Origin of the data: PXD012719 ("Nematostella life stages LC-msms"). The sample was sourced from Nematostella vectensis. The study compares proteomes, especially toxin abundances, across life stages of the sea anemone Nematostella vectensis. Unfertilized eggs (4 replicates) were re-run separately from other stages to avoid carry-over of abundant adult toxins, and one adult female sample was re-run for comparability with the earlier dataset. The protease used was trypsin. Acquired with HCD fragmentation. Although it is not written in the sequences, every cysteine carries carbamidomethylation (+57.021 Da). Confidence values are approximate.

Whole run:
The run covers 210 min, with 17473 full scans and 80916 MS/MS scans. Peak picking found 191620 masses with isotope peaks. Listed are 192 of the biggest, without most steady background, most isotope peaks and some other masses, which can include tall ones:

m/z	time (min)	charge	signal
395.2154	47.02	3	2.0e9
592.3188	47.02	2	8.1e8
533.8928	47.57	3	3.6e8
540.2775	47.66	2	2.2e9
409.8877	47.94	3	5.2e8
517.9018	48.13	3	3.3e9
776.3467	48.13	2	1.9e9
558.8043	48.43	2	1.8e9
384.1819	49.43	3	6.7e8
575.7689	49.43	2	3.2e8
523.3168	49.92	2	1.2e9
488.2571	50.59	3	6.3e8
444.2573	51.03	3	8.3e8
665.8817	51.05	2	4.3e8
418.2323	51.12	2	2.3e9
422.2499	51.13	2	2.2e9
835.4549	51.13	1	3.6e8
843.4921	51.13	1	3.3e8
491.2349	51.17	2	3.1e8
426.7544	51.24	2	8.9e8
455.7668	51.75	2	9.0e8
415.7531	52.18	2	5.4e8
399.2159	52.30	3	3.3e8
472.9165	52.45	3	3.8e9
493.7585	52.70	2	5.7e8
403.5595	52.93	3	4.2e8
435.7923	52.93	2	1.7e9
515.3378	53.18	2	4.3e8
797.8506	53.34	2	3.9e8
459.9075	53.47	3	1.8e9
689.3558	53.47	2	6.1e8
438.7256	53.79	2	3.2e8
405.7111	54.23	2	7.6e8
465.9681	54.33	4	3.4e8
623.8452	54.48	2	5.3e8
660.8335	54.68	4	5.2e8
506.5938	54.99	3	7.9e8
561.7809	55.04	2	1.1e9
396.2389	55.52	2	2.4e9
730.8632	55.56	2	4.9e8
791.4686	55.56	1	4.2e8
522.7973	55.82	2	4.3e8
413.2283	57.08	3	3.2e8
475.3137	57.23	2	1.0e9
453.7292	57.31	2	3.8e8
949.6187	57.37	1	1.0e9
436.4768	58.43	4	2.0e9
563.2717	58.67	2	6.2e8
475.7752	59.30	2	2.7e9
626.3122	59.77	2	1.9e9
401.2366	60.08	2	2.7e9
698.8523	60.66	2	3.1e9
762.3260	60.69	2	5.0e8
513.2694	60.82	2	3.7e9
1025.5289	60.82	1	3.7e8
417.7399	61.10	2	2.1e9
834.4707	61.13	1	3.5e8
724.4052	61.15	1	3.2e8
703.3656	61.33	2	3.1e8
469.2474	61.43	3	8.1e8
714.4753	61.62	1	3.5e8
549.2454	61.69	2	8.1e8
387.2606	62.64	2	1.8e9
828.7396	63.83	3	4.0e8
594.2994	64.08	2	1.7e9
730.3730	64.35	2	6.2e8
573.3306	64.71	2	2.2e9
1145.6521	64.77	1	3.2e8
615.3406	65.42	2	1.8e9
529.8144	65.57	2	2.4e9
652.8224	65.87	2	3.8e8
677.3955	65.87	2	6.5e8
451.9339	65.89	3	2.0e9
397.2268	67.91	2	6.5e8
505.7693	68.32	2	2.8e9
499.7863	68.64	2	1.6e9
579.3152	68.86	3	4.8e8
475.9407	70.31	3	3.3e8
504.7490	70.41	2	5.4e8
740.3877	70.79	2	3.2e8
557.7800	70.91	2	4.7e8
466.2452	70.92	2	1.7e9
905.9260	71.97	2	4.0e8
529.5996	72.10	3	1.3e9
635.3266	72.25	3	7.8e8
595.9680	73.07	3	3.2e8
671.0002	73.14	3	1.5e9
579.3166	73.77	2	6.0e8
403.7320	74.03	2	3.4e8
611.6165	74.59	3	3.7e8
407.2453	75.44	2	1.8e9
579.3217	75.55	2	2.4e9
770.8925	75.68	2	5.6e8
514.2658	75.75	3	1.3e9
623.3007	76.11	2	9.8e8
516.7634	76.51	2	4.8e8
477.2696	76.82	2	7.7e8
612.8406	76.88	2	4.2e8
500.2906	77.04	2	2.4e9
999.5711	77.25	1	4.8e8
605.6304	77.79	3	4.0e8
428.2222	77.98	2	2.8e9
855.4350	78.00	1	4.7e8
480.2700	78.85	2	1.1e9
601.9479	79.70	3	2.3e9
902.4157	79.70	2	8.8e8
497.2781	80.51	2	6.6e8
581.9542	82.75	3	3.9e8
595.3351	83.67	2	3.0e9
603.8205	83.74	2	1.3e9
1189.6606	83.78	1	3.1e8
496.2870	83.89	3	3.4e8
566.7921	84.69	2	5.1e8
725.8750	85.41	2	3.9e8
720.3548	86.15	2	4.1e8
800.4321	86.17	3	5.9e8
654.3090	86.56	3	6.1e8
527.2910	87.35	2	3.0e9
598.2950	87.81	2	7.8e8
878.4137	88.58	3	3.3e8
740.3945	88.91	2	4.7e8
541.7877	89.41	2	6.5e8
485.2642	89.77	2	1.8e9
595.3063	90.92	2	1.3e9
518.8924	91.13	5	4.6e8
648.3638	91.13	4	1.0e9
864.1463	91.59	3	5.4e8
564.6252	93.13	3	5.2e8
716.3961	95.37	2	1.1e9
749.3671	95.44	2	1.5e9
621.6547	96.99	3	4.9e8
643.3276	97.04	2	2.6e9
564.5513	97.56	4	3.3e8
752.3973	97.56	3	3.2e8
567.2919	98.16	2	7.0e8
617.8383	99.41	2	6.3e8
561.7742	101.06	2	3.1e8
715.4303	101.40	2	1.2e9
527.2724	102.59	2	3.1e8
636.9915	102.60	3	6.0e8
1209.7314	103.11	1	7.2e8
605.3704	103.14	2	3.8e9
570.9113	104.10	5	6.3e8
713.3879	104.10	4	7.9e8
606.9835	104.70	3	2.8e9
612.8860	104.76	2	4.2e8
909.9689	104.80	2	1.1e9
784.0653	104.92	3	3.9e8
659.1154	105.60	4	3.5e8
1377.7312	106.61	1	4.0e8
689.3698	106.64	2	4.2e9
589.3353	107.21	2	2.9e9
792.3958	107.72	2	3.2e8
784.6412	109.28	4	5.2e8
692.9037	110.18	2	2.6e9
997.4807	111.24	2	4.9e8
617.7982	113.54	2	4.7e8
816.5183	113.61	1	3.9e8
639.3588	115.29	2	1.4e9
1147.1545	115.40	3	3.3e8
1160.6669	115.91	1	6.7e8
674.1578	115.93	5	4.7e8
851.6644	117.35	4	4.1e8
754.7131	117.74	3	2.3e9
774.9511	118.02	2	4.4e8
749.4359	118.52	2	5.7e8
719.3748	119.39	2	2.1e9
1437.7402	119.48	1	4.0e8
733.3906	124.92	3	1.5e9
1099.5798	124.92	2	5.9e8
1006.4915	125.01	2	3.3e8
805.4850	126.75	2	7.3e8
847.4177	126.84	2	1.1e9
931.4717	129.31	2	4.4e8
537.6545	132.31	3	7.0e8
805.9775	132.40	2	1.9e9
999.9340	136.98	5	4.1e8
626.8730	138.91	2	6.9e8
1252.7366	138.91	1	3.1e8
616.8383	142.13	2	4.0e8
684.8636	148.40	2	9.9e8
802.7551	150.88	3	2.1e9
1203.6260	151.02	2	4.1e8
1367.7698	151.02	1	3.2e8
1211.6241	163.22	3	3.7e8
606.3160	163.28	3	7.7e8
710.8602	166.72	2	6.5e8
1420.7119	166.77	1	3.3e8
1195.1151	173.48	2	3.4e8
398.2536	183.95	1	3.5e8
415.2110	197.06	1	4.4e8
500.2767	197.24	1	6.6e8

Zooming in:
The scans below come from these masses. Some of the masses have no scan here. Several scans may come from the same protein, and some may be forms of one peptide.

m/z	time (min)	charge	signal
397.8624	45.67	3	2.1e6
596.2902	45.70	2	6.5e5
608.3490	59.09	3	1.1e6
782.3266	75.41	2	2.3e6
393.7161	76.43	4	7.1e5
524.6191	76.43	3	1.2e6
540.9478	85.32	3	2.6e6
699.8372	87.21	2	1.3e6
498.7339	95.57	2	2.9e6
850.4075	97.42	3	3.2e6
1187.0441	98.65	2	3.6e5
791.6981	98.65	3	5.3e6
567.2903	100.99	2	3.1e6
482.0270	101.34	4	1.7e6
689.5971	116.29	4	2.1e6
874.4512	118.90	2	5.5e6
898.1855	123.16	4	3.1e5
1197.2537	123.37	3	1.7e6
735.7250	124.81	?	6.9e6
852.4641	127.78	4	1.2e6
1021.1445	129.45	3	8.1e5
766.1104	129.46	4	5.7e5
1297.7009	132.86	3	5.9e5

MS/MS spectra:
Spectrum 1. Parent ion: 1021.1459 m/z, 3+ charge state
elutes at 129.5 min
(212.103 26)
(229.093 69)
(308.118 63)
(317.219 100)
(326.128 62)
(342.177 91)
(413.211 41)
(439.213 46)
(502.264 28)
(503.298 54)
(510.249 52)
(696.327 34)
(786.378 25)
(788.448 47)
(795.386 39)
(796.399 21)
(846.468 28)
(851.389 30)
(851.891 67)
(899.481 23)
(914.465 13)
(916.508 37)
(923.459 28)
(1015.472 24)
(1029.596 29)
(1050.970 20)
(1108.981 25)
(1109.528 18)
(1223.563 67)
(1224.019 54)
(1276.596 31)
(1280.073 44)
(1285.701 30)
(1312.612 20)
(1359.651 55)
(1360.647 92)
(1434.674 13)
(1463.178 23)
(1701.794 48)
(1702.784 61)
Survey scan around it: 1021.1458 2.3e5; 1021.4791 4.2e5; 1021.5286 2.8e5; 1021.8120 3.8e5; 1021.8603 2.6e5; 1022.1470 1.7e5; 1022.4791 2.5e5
Putative IDs: {"HGMLAWVQWNHPNMPWDDTELWIGK": 0.99}
Protein: Peptidase S9 prolyl oligopeptidase catalytic domain-containing protein (NEMVEDRAFT_v1g163628, A7RWV1)
Fragment matches: 212.103 is internal-PN, 308.118 is b3-H2O, 317.219 is y3, 326.128 is b3, 439.213 is b4, 503.298 is y4, 510.249 is b5, 696.327 is b6, 786.378 is b13^2, 795.386 is b7, 846.468 is y7, 851.389 is y14^2, 851.891 is b14^2, 923.459 is b8, 1015.472 is p-NH3^3, 1050.970 is b17^2, 1109.528 is b9, 1223.563 is b10, 1276.596 is y20^2, 1280.073 is b21^2, 1359.651 is y11, 1360.647 is b11, 1701.794 is y14, 1702.784 is b14

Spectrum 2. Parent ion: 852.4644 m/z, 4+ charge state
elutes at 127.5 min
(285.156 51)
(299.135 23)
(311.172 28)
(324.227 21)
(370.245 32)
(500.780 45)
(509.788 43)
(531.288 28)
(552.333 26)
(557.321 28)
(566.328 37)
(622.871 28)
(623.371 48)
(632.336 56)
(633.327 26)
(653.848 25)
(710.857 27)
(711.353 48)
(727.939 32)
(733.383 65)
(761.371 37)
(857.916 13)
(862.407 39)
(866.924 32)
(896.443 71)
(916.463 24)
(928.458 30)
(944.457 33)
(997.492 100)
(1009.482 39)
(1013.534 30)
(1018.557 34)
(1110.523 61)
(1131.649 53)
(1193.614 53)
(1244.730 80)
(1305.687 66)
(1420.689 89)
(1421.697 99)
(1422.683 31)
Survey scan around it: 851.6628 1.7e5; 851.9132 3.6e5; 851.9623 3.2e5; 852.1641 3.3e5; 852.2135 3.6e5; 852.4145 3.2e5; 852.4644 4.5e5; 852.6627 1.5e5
Putative IDs: {"IPVIGGHSGVTILPLLSQTTPNVTFTQDELEK picked at isotope +2": 0.85}
Protein: Malate dehydrogenase (NEMVEDRAFT_v1g248519, A7T1J0)
Fragment matches: 311.172 is internal-PNV, 324.227 is internal-ILP, 500.780 is b11-H2O^2, 509.788 is b11^2, 557.321 is b12-H2O^2, 566.328 is b12^2, 622.871 is b13^2, 623.371 is b13^2 13C, 710.857 is y12^2, 711.353 is y12^2 13C, 727.939 is b15^2, 761.371 is y6, 862.407 is y7, 866.924 is y15-H2O^2, 1009.482 is y8, 1018.557 is b11, 1110.523 is y9, 1131.649 is b12, 1244.730 is b13, 1420.689 is y12, 1421.697 is y12 13C

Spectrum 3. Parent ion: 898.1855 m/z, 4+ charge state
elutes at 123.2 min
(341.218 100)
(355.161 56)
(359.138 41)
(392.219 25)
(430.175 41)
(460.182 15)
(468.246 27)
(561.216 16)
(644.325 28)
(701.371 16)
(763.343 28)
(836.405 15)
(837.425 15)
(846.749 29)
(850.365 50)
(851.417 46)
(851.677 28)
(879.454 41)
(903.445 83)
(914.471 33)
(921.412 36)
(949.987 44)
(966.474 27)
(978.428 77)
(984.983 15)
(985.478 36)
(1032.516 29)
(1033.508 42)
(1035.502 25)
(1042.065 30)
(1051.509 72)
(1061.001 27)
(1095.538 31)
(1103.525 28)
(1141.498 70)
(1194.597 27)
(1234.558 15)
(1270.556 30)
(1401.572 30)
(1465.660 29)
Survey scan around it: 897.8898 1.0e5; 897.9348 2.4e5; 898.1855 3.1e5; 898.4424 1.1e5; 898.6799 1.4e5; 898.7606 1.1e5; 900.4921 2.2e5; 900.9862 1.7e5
Putative IDs: {"VGVDPGYYSIPQ[+0.9840]EITYPTADNLVSHGYFYPPK picked at isotope +1": 0.50, "VGVDPGYYSIPQEITYPTADNLVSHGYFYPPK picked at isotope +2": 0.35}
Protein: Peptidase S9 prolyl oligopeptidase catalytic domain-containing protein (NEMVEDRAFT_v1g163628, A7RWV1)
Fragment matches under the best match: 341.218 is y3, 468.246 is b5, 846.749 is y22^3, 903.445 is y16^2, 984.983 is y17^2, 985.478 is y17^2 13C, 1033.508 is b10-H2O, 1035.502 is y18^2, 1051.509 is b10, 1095.538 is y9, 1194.597 is y10

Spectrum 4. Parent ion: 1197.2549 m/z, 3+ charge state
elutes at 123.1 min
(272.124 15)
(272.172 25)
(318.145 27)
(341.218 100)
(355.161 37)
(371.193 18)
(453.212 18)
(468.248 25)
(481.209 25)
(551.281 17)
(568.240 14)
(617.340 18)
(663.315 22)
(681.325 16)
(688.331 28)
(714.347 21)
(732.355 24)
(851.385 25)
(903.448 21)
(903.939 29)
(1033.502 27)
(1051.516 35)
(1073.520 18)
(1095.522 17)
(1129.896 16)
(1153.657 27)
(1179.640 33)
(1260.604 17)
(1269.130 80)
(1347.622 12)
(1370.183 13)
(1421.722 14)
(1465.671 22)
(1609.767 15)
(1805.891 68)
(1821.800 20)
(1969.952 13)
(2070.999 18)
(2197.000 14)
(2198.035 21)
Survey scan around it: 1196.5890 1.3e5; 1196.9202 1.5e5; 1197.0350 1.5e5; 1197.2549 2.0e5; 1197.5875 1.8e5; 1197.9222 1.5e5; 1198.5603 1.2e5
Putative IDs: {"VGVDPGYYSIPQEITYPTADNLVSHGYFYPPK picked at isotope +2": 0.90}
Protein: Peptidase S9 prolyl oligopeptidase catalytic domain-containing protein (NEMVEDRAFT_v1g163628, A7RWV1)
Fragment matches: 272.124 is internal-GVD, 318.145 is internal-PGY, 341.218 is y3, 355.161 is internal-PQE, 371.193 is b4, 468.248 is b5, 481.209 is internal-PGYY, 568.240 is internal-PGYYS, 681.325 is internal-PGYYSI, 688.331 is b7, 732.355 is internal-PQEITY, 851.385 is b8, 903.448 is y16^2, 1033.502 is b10-H2O, 1051.516 is b10, 1095.522 is y9, 1260.604 is y22-NH3^2, 1269.130 is y22^2, 1421.722 is y12, 1805.891 is y16

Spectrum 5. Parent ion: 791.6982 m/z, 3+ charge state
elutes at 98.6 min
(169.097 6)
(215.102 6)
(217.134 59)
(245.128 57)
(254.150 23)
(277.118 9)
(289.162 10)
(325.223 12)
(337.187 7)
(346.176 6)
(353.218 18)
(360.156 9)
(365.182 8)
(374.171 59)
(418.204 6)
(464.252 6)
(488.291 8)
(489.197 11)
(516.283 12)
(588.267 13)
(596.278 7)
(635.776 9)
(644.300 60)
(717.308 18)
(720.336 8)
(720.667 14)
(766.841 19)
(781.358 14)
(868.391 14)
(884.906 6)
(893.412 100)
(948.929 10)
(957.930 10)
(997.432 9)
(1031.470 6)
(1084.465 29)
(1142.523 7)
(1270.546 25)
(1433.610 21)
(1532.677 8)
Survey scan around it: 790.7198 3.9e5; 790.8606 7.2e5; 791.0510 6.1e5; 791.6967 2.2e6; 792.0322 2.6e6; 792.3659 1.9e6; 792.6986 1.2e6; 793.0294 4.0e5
Putative IDs: {"VDPFEPGVVYWSESHPEEGGR": 0.99}
Protein: Peptidase S9 prolyl oligopeptidase catalytic domain-containing protein (NEMVEDRAFT_v1g163628, A7RWV1)
Fragment matches: 215.102 is b2, 217.134 is internal-PF-CO, 245.128 is internal-PF, 254.150 is internal-PGV, 277.118 is internal-FE, 289.162 is y3, 353.218 is internal-PGVV, 360.156 is internal-DPF, 374.171 is internal-PFE, 418.204 is y4, 489.197 is internal-DPFE, 516.283 is internal-PGVVY, 588.267 is b5, 635.776 is y11^2, 644.300 is y6, 717.308 is y12^2, 720.336 is y19^3, 720.667 is y19^3 13C, 766.841 is y13^2, 781.358 is y7, 868.391 is y8, 884.906 is y16-NH3^2, 893.412 is y16^2, 948.929 is y17-H2O^2, 957.930 is y17^2, 997.432 is y9, 1031.470 is y18^2, 1084.465 is y10, 1270.546 is y11, 1433.610 is y12, 1532.677 is y13

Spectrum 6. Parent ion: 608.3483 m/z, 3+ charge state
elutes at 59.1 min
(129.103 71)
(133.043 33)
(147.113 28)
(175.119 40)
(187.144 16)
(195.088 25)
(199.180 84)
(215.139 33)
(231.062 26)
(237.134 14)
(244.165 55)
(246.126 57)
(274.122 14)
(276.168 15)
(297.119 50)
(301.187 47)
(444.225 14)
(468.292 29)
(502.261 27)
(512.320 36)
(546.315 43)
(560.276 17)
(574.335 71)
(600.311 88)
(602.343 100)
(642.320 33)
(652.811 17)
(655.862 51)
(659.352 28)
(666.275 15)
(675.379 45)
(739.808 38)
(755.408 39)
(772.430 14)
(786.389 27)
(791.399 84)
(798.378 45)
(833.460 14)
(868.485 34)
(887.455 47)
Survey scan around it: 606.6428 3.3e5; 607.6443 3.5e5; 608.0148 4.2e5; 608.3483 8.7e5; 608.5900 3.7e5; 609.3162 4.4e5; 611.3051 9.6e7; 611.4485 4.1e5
Putative IDs: unidentified

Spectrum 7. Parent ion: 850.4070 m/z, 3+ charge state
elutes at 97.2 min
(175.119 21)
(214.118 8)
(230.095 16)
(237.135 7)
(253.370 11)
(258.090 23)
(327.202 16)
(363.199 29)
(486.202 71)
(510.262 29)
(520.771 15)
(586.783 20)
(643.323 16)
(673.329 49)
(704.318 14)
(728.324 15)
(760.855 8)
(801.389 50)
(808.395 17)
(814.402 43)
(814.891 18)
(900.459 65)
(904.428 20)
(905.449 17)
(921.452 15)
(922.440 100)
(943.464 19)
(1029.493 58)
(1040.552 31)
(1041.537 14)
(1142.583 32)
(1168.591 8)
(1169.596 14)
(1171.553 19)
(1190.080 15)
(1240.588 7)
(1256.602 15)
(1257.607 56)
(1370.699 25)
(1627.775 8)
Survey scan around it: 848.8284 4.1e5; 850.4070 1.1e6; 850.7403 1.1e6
Putative IDs: {"VHGGPTSATNPCLDLEVQYFTSR": 0.99}
Protein: Peptidase S9 prolyl oligopeptidase catalytic domain-containing protein (NEMVEDRAFT_v1g163628, A7RWV1)
Fragment matches: 175.119 is y1, 230.095 is internal-PC-CO, 237.135 is b2, 258.090 is internal-PC, 363.199 is y3, 486.202 is internal-PCLD, 510.262 is y4, 673.329 is y5, 704.318 is b14^2, 728.324 is internal-PCLDLE, 760.855 is b15^2, 801.389 is y6, 808.395 is b9, 814.402 is y13^2, 900.459 is y7, 904.428 is b10-H2O, 922.440 is b10, 1029.493 is y8, 1142.583 is y9, 1240.588 is y10-NH3, 1257.607 is y10, 1370.699 is y11, 1627.775 is y13

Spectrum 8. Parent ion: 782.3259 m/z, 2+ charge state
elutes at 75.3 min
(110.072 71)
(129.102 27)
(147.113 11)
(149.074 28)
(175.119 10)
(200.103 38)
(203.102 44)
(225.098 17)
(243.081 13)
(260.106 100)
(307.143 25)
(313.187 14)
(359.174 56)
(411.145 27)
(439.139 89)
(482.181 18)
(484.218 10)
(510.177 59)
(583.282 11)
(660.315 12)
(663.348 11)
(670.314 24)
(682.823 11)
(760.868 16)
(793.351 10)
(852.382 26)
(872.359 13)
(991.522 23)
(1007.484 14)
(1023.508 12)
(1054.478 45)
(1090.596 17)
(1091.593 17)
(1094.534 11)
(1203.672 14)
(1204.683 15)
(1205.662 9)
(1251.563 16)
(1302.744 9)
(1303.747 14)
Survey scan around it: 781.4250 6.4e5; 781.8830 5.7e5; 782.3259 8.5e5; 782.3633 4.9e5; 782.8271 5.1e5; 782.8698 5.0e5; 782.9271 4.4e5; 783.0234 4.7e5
Putative IDs: no reliable match

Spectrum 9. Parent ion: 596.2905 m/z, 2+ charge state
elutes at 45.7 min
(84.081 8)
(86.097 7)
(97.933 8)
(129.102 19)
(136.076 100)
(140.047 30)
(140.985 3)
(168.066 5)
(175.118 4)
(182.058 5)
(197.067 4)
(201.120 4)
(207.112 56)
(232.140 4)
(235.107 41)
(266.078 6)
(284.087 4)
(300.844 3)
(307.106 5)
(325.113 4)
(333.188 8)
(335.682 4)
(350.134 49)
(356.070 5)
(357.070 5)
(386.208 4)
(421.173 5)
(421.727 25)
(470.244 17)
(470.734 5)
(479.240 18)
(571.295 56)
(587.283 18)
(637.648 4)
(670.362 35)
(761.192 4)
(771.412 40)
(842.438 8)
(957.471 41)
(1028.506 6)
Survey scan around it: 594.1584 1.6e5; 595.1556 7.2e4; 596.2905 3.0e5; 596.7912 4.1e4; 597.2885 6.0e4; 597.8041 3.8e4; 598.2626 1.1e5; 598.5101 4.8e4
Putative IDs: {"YADATVTHTGR": 0.99}
Protein: Peptidase S9 prolyl oligopeptidase catalytic domain-containing protein (NEMVEDRAFT_v1g163628, A7RWV1)
Fragment matches: 136.076 is Y immonium, 175.118 is y1, 207.112 is a2, 232.140 is y2, 235.107 is b2, 333.188 is y3, 335.682 is y6^2, 350.134 is b3, 386.208 is y7^2, 421.173 is b4, 421.727 is y8^2, 470.244 is y4, 479.240 is y9^2, 571.295 is y5, 587.283 is p-H2O^2, 670.362 is y6, 771.412 is y7, 842.438 is y8, 957.471 is y9, 1028.506 is y10

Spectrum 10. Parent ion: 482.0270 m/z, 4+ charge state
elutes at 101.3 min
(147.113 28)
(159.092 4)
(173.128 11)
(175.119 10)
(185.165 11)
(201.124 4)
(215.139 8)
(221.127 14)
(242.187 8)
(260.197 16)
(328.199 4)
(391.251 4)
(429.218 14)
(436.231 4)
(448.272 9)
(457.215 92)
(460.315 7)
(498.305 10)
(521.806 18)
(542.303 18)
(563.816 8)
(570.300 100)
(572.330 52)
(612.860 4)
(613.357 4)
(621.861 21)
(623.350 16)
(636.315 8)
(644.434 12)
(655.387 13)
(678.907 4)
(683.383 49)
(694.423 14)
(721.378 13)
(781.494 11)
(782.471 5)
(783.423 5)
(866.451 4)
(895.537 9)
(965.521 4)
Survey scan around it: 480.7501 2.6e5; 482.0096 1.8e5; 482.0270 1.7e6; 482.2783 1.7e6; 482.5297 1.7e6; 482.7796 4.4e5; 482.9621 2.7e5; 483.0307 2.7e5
Putative IDs: {"NRGEILVTFNHALSILK": 0.90}
Protein: Peptidase S9 prolyl oligopeptidase catalytic domain-containing protein (NEMVEDRAFT_v1g163628, A7RWV1)
Fragment matches: 147.113 is y1, 173.128 is internal-VT-CO, 201.124 is internal-VT, 242.187 is y2-H2O, 260.197 is y2, 391.251 is y7^2, 429.218 is a4, 436.231 is internal-NHAL, 448.272 is y8^2, 457.215 is b4, 460.315 is y4, 521.806 is y9^2, 542.303 is a5, 563.816 is y10-NH3^2, 570.300 is b5, 572.330 is y10^2, 612.860 is y11-H2O^2, 613.357 is y11-NH3^2, 621.861 is y11^2, 644.434 is y6, 655.387 is a6, 683.383 is b6, 781.494 is y7, 895.537 is y8

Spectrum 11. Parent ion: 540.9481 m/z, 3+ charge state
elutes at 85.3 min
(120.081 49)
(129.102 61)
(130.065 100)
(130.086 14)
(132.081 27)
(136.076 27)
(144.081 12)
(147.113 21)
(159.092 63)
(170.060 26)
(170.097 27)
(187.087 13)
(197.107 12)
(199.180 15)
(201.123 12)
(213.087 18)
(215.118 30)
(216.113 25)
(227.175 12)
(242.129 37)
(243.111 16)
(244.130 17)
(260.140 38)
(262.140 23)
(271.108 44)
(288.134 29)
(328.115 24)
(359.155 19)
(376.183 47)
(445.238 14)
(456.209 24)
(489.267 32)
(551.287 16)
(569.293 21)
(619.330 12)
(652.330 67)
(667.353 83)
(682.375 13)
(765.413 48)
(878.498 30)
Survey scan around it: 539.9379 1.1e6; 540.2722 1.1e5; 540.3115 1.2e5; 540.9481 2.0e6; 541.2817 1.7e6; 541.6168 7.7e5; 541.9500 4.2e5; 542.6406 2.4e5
Putative IDs: {"WTPDDKLLYINDK": 0.99}
Protein: Peptidase S9 prolyl oligopeptidase catalytic domain-containing protein (NEMVEDRAFT_v1g163628, A7RWV1)
Fragment matches: 129.102 is y1-H2O, 130.086 is y1-NH3, 136.076 is Y immonium, 147.113 is y1, 159.092 is W immonium, 199.180 is internal-LL-CO, 213.087 is internal-PD, 227.175 is internal-LL, 244.130 is y2-H2O, 260.140 is a2, 262.140 is y2, 288.134 is b2, 328.115 is internal-PDD, 359.155 is y3-NH3, 376.183 is y3, 445.238 is y11^3, 456.209 is internal-PDDK, 489.267 is y4, 569.293 is internal-PDDKL, 652.330 is y5, 667.353 is y11^2, 682.375 is internal-PDDKLL, 765.413 is y6, 878.498 is y7

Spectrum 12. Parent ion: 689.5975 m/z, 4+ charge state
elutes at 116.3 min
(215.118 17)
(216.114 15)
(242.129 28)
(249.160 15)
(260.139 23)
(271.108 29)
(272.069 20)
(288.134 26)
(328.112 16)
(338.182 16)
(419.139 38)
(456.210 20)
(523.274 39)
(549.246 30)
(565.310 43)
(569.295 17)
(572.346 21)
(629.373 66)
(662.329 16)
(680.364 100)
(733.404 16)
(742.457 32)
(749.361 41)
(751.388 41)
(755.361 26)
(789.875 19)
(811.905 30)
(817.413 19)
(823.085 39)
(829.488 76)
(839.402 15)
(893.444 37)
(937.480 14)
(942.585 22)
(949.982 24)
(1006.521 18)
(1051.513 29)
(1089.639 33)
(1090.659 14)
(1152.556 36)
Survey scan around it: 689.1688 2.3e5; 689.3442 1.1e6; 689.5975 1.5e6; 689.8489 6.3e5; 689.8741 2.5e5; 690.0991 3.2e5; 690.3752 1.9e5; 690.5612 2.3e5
Putative IDs: {"WTPDDKLLYINDKTNWWNLYR picked at isotope +1": 0.99}
Protein: Peptidase S9 prolyl oligopeptidase catalytic domain-containing protein (NEMVEDRAFT_v1g163628, A7RWV1)
Fragment matches: 260.139 is a2, 288.134 is b2, 328.112 is internal-PDD, 338.182 is y2, 456.210 is internal-PDDK, 565.310 is y4, 569.295 is internal-PDDKL, 751.388 is y5, 755.361 is y11^2, 811.905 is y12^2, 823.085 is y19^3, 839.402 is b7-NH3, 893.444 is y13^2, 949.982 is y14^2, 1006.521 is y15^2, 1051.513 is y7, 1152.556 is y8

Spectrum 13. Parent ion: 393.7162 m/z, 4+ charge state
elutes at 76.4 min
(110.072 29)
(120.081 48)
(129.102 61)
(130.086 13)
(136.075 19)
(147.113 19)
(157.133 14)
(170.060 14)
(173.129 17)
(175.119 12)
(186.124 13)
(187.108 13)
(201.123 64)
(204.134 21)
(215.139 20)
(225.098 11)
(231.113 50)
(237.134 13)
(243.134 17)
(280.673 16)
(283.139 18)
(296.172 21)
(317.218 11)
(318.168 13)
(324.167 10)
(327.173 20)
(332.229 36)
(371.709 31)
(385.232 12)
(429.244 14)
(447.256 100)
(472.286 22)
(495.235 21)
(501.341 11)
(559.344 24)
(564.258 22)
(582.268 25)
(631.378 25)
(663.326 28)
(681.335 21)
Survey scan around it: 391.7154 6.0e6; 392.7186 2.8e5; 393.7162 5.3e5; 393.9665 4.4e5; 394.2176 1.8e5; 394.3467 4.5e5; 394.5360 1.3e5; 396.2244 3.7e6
Putative IDs: {"EFVHSVIEALN[+0.9840]GKK": 0.90}
Protein: Malate dehydrogenase (NEMVEDRAFT_v1g248519, A7T1J0)
Fragment matches: 110.072 is H immonium, 120.081 is F immonium, 129.102 is y1-H2O, 130.086 is y1-NH3, 147.113 is y1, 280.673 is y5^2, 324.167 is internal-VHS, 332.229 is y3, 371.709 is y7-H2O^2, 429.244 is y4-H2O, 447.256 is y4, 495.235 is b4-H2O, 582.268 is b5-H2O, 631.378 is y6, 681.335 is b6-H2O

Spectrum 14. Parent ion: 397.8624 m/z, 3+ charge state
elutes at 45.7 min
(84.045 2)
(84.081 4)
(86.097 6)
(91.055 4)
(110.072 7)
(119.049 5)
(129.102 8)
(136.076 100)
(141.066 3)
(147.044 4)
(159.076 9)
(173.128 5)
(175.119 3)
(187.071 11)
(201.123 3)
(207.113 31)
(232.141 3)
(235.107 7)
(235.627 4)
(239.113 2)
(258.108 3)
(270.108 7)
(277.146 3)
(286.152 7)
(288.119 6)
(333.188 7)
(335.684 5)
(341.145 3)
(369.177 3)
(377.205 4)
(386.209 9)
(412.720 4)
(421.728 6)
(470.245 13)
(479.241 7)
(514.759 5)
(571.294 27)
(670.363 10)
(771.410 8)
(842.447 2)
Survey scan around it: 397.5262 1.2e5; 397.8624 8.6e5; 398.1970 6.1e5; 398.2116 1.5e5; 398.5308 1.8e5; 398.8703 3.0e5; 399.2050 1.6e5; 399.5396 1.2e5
Same neutral mass as scan 9, in a different charge state and at about the same time. Shared peaks include scan 9's y5, y6, y6^2, y7, y7^2, y8, y8^2 and y9^2.
Putative IDs: {"YADATVTHTGR": 0.99}
Protein: Peptidase S9 prolyl oligopeptidase catalytic domain-containing protein (NEMVEDRAFT_v1g163628, A7RWV1)
Fragment matches: 110.072 is H immonium, 136.076 is Y immonium, 141.066 is internal-TG-H2O, 159.076 is internal-TG, 173.128 is internal-TV-CO, 175.119 is y1, 187.071 is internal-AD, 201.123 is internal-TV, 207.113 is a2, 232.141 is y2, 235.107 is b2, 235.627 is y4^2, 239.113 is internal-TH, 258.108 is internal-ADA, 270.108 is internal-DAT-H2O, 277.146 is y5-H2O^2, 286.152 is y5^2, 288.119 is internal-DAT, 333.188 is y3, 335.684 is y6^2, 377.205 is y7-H2O^2, 386.209 is y7^2, 412.720 is y8-H2O^2, 421.728 is y8^2, 470.245 is y4, 479.241 is y9^2, 514.759 is y10^2, 571.294 is y5, 670.363 is y6, 771.410 is y7, 842.447 is y8

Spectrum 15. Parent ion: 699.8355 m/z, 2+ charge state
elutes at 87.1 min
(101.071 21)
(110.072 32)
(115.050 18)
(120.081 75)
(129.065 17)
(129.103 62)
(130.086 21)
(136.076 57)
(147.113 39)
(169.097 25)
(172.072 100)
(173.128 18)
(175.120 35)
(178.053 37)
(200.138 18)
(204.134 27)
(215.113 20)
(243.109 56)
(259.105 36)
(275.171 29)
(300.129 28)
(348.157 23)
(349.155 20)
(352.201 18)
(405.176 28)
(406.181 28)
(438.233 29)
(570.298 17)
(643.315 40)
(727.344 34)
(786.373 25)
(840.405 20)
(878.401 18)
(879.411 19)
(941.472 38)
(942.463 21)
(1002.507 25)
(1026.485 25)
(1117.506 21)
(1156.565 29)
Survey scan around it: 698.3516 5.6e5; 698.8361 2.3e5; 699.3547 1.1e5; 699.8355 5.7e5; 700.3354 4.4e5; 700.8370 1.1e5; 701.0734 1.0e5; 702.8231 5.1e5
Putative IDs: {"[+43.0058]-AGAGSATLSMAYAGK": 0.90}
Protein: Malate dehydrogenase (NEMVEDRAFT_v1g248519, A7T1J0)
Fragment matches: 101.071 is internal-GA-CO, 115.050 is b1, 129.065 is internal-GA, 129.103 is y1-H2O, 130.086 is y1-NH3, 136.076 is Y immonium, 147.113 is y1, 172.072 is b2, 204.134 is y2, 215.113 is a3, 243.109 is b3, 275.171 is y3, 300.129 is b4, 438.233 is y4, 727.344 is y7, 941.472 is y9, 1156.565 is y12

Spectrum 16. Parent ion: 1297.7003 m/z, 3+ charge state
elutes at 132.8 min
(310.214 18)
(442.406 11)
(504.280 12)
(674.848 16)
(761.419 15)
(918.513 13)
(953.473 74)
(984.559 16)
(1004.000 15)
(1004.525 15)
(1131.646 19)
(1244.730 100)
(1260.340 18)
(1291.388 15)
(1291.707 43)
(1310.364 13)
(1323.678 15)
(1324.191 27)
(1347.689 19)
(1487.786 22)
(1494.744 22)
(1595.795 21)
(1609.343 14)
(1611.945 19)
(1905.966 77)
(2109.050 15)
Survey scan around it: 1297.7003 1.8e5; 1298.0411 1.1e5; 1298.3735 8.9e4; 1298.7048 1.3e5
Putative IDs: {"IPVIGGHSGVTILPLLSQ[+0.9840]TTPNVTFTQDELEKLTDR": 0.55, "IPVIGGHSGVTILPLLSQTTPNVTFTQDELEKLTDR picked at isotope +1": 0.25}
Protein: Malate dehydrogenase (NEMVEDRAFT_v1g248519, A7T1J0), if the peptide is right
Fragment matches under the best match: 310.214 is b3, 504.280 is y4, 761.419 is b8, 953.473 is y16^2, 984.559 is b20-H2O^2, 1004.000 is y17^2, 1131.646 is b12, 1244.730 is b13, 1291.707 is p-H2O^3, 1324.191 is y23^2, 1347.689 is y11, 1487.786 is y26^2, 1494.744 is y12, 1595.795 is y13, 1609.343 is y29^2, 1905.966 is y16

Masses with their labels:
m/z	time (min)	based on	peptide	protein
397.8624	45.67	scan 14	YADATVTHTGR	Peptidase S9 prolyl oligopeptidase catalytic domain-containing protein (A7RWV1)
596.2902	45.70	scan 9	YADATVTHTGR	Peptidase S9 prolyl oligopeptidase catalytic domain-containing protein (A7RWV1)
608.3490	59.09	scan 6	unknown	-
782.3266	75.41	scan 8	unknown	-
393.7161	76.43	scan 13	EFVHSVIEALN[+0.9840]GKK	Malate dehydrogenase (A7T1J0)
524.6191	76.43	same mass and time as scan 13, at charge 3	EFVHSVIEALN[+0.9840]GKK	Malate dehydrogenase (A7T1J0)
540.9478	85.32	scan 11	WTPDDKLLYINDK	Peptidase S9 prolyl oligopeptidase catalytic domain-containing protein (A7RWV1)
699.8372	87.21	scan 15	[+43.0058]-AGAGSATLSMAYAGK	Malate dehydrogenase (A7T1J0)
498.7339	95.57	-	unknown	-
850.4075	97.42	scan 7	VHGGPTSATNPCLDLEVQYFTSR	Peptidase S9 prolyl oligopeptidase catalytic domain-containing protein (A7RWV1)
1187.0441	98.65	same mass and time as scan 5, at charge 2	VDPFEPGVVYWSESHPEEGGR	Peptidase S9 prolyl oligopeptidase catalytic domain-containing protein (A7RWV1)
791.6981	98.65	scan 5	VDPFEPGVVYWSESHPEEGGR	Peptidase S9 prolyl oligopeptidase catalytic domain-containing protein (A7RWV1)
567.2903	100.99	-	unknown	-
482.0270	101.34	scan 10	NRGEILVTFNHALSILK	Peptidase S9 prolyl oligopeptidase catalytic domain-containing protein (A7RWV1)
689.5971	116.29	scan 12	WTPDDKLLYINDKTNWWNLYR picked at isotope +1	Peptidase S9 prolyl oligopeptidase catalytic domain-containing protein (A7RWV1)
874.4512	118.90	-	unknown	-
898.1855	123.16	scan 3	VGVDPGYYSIPQ[+0.9840]EITYPTADNLVSHGYFYPPK picked at isotope +1 (uncertain)	Peptidase S9 prolyl oligopeptidase catalytic domain-containing protein (A7RWV1)
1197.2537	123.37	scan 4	VGVDPGYYSIPQEITYPTADNLVSHGYFYPPK picked at isotope +2	Peptidase S9 prolyl oligopeptidase catalytic domain-containing protein (A7RWV1)
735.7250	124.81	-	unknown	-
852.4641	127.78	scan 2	IPVIGGHSGVTILPLLSQTTPNVTFTQDELEK picked at isotope +2	Malate dehydrogenase (A7T1J0)
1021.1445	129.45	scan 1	HGMLAWVQWNHPNMPWDDTELWIGK	Peptidase S9 prolyl oligopeptidase catalytic domain-containing protein (A7RWV1)
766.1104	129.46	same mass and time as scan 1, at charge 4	HGMLAWVQWNHPNMPWDDTELWIGK	Peptidase S9 prolyl oligopeptidase catalytic domain-containing protein (A7RWV1)
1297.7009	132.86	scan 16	IPVIGGHSGVTILPLLSQ[+0.9840]TTPNVTFTQDELEKLTDR (uncertain)	Malate dehydrogenase (A7T1J0), if the peptide is right

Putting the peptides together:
- Scans 1, 3, 4, 5, 7, 9, 10, 11, 12 and 14: 8 peptides of Peptidase S9 prolyl oligopeptidase catalytic domain-containing protein (NEMVEDRAFT_v1g163628, A7RWV1). These scans cover residues 35-55, 130-140, 191-215, 244-264, 299-315, 374-405 and 423-445 of its 656 residues.
- Scans 2, 13 and 15: 3 peptides of Malate dehydrogenase (NEMVEDRAFT_v1g248519, A7T1J0). These scans cover residues 199-230 and 247-275 of its 341 residues. Scan 16 may belong here too.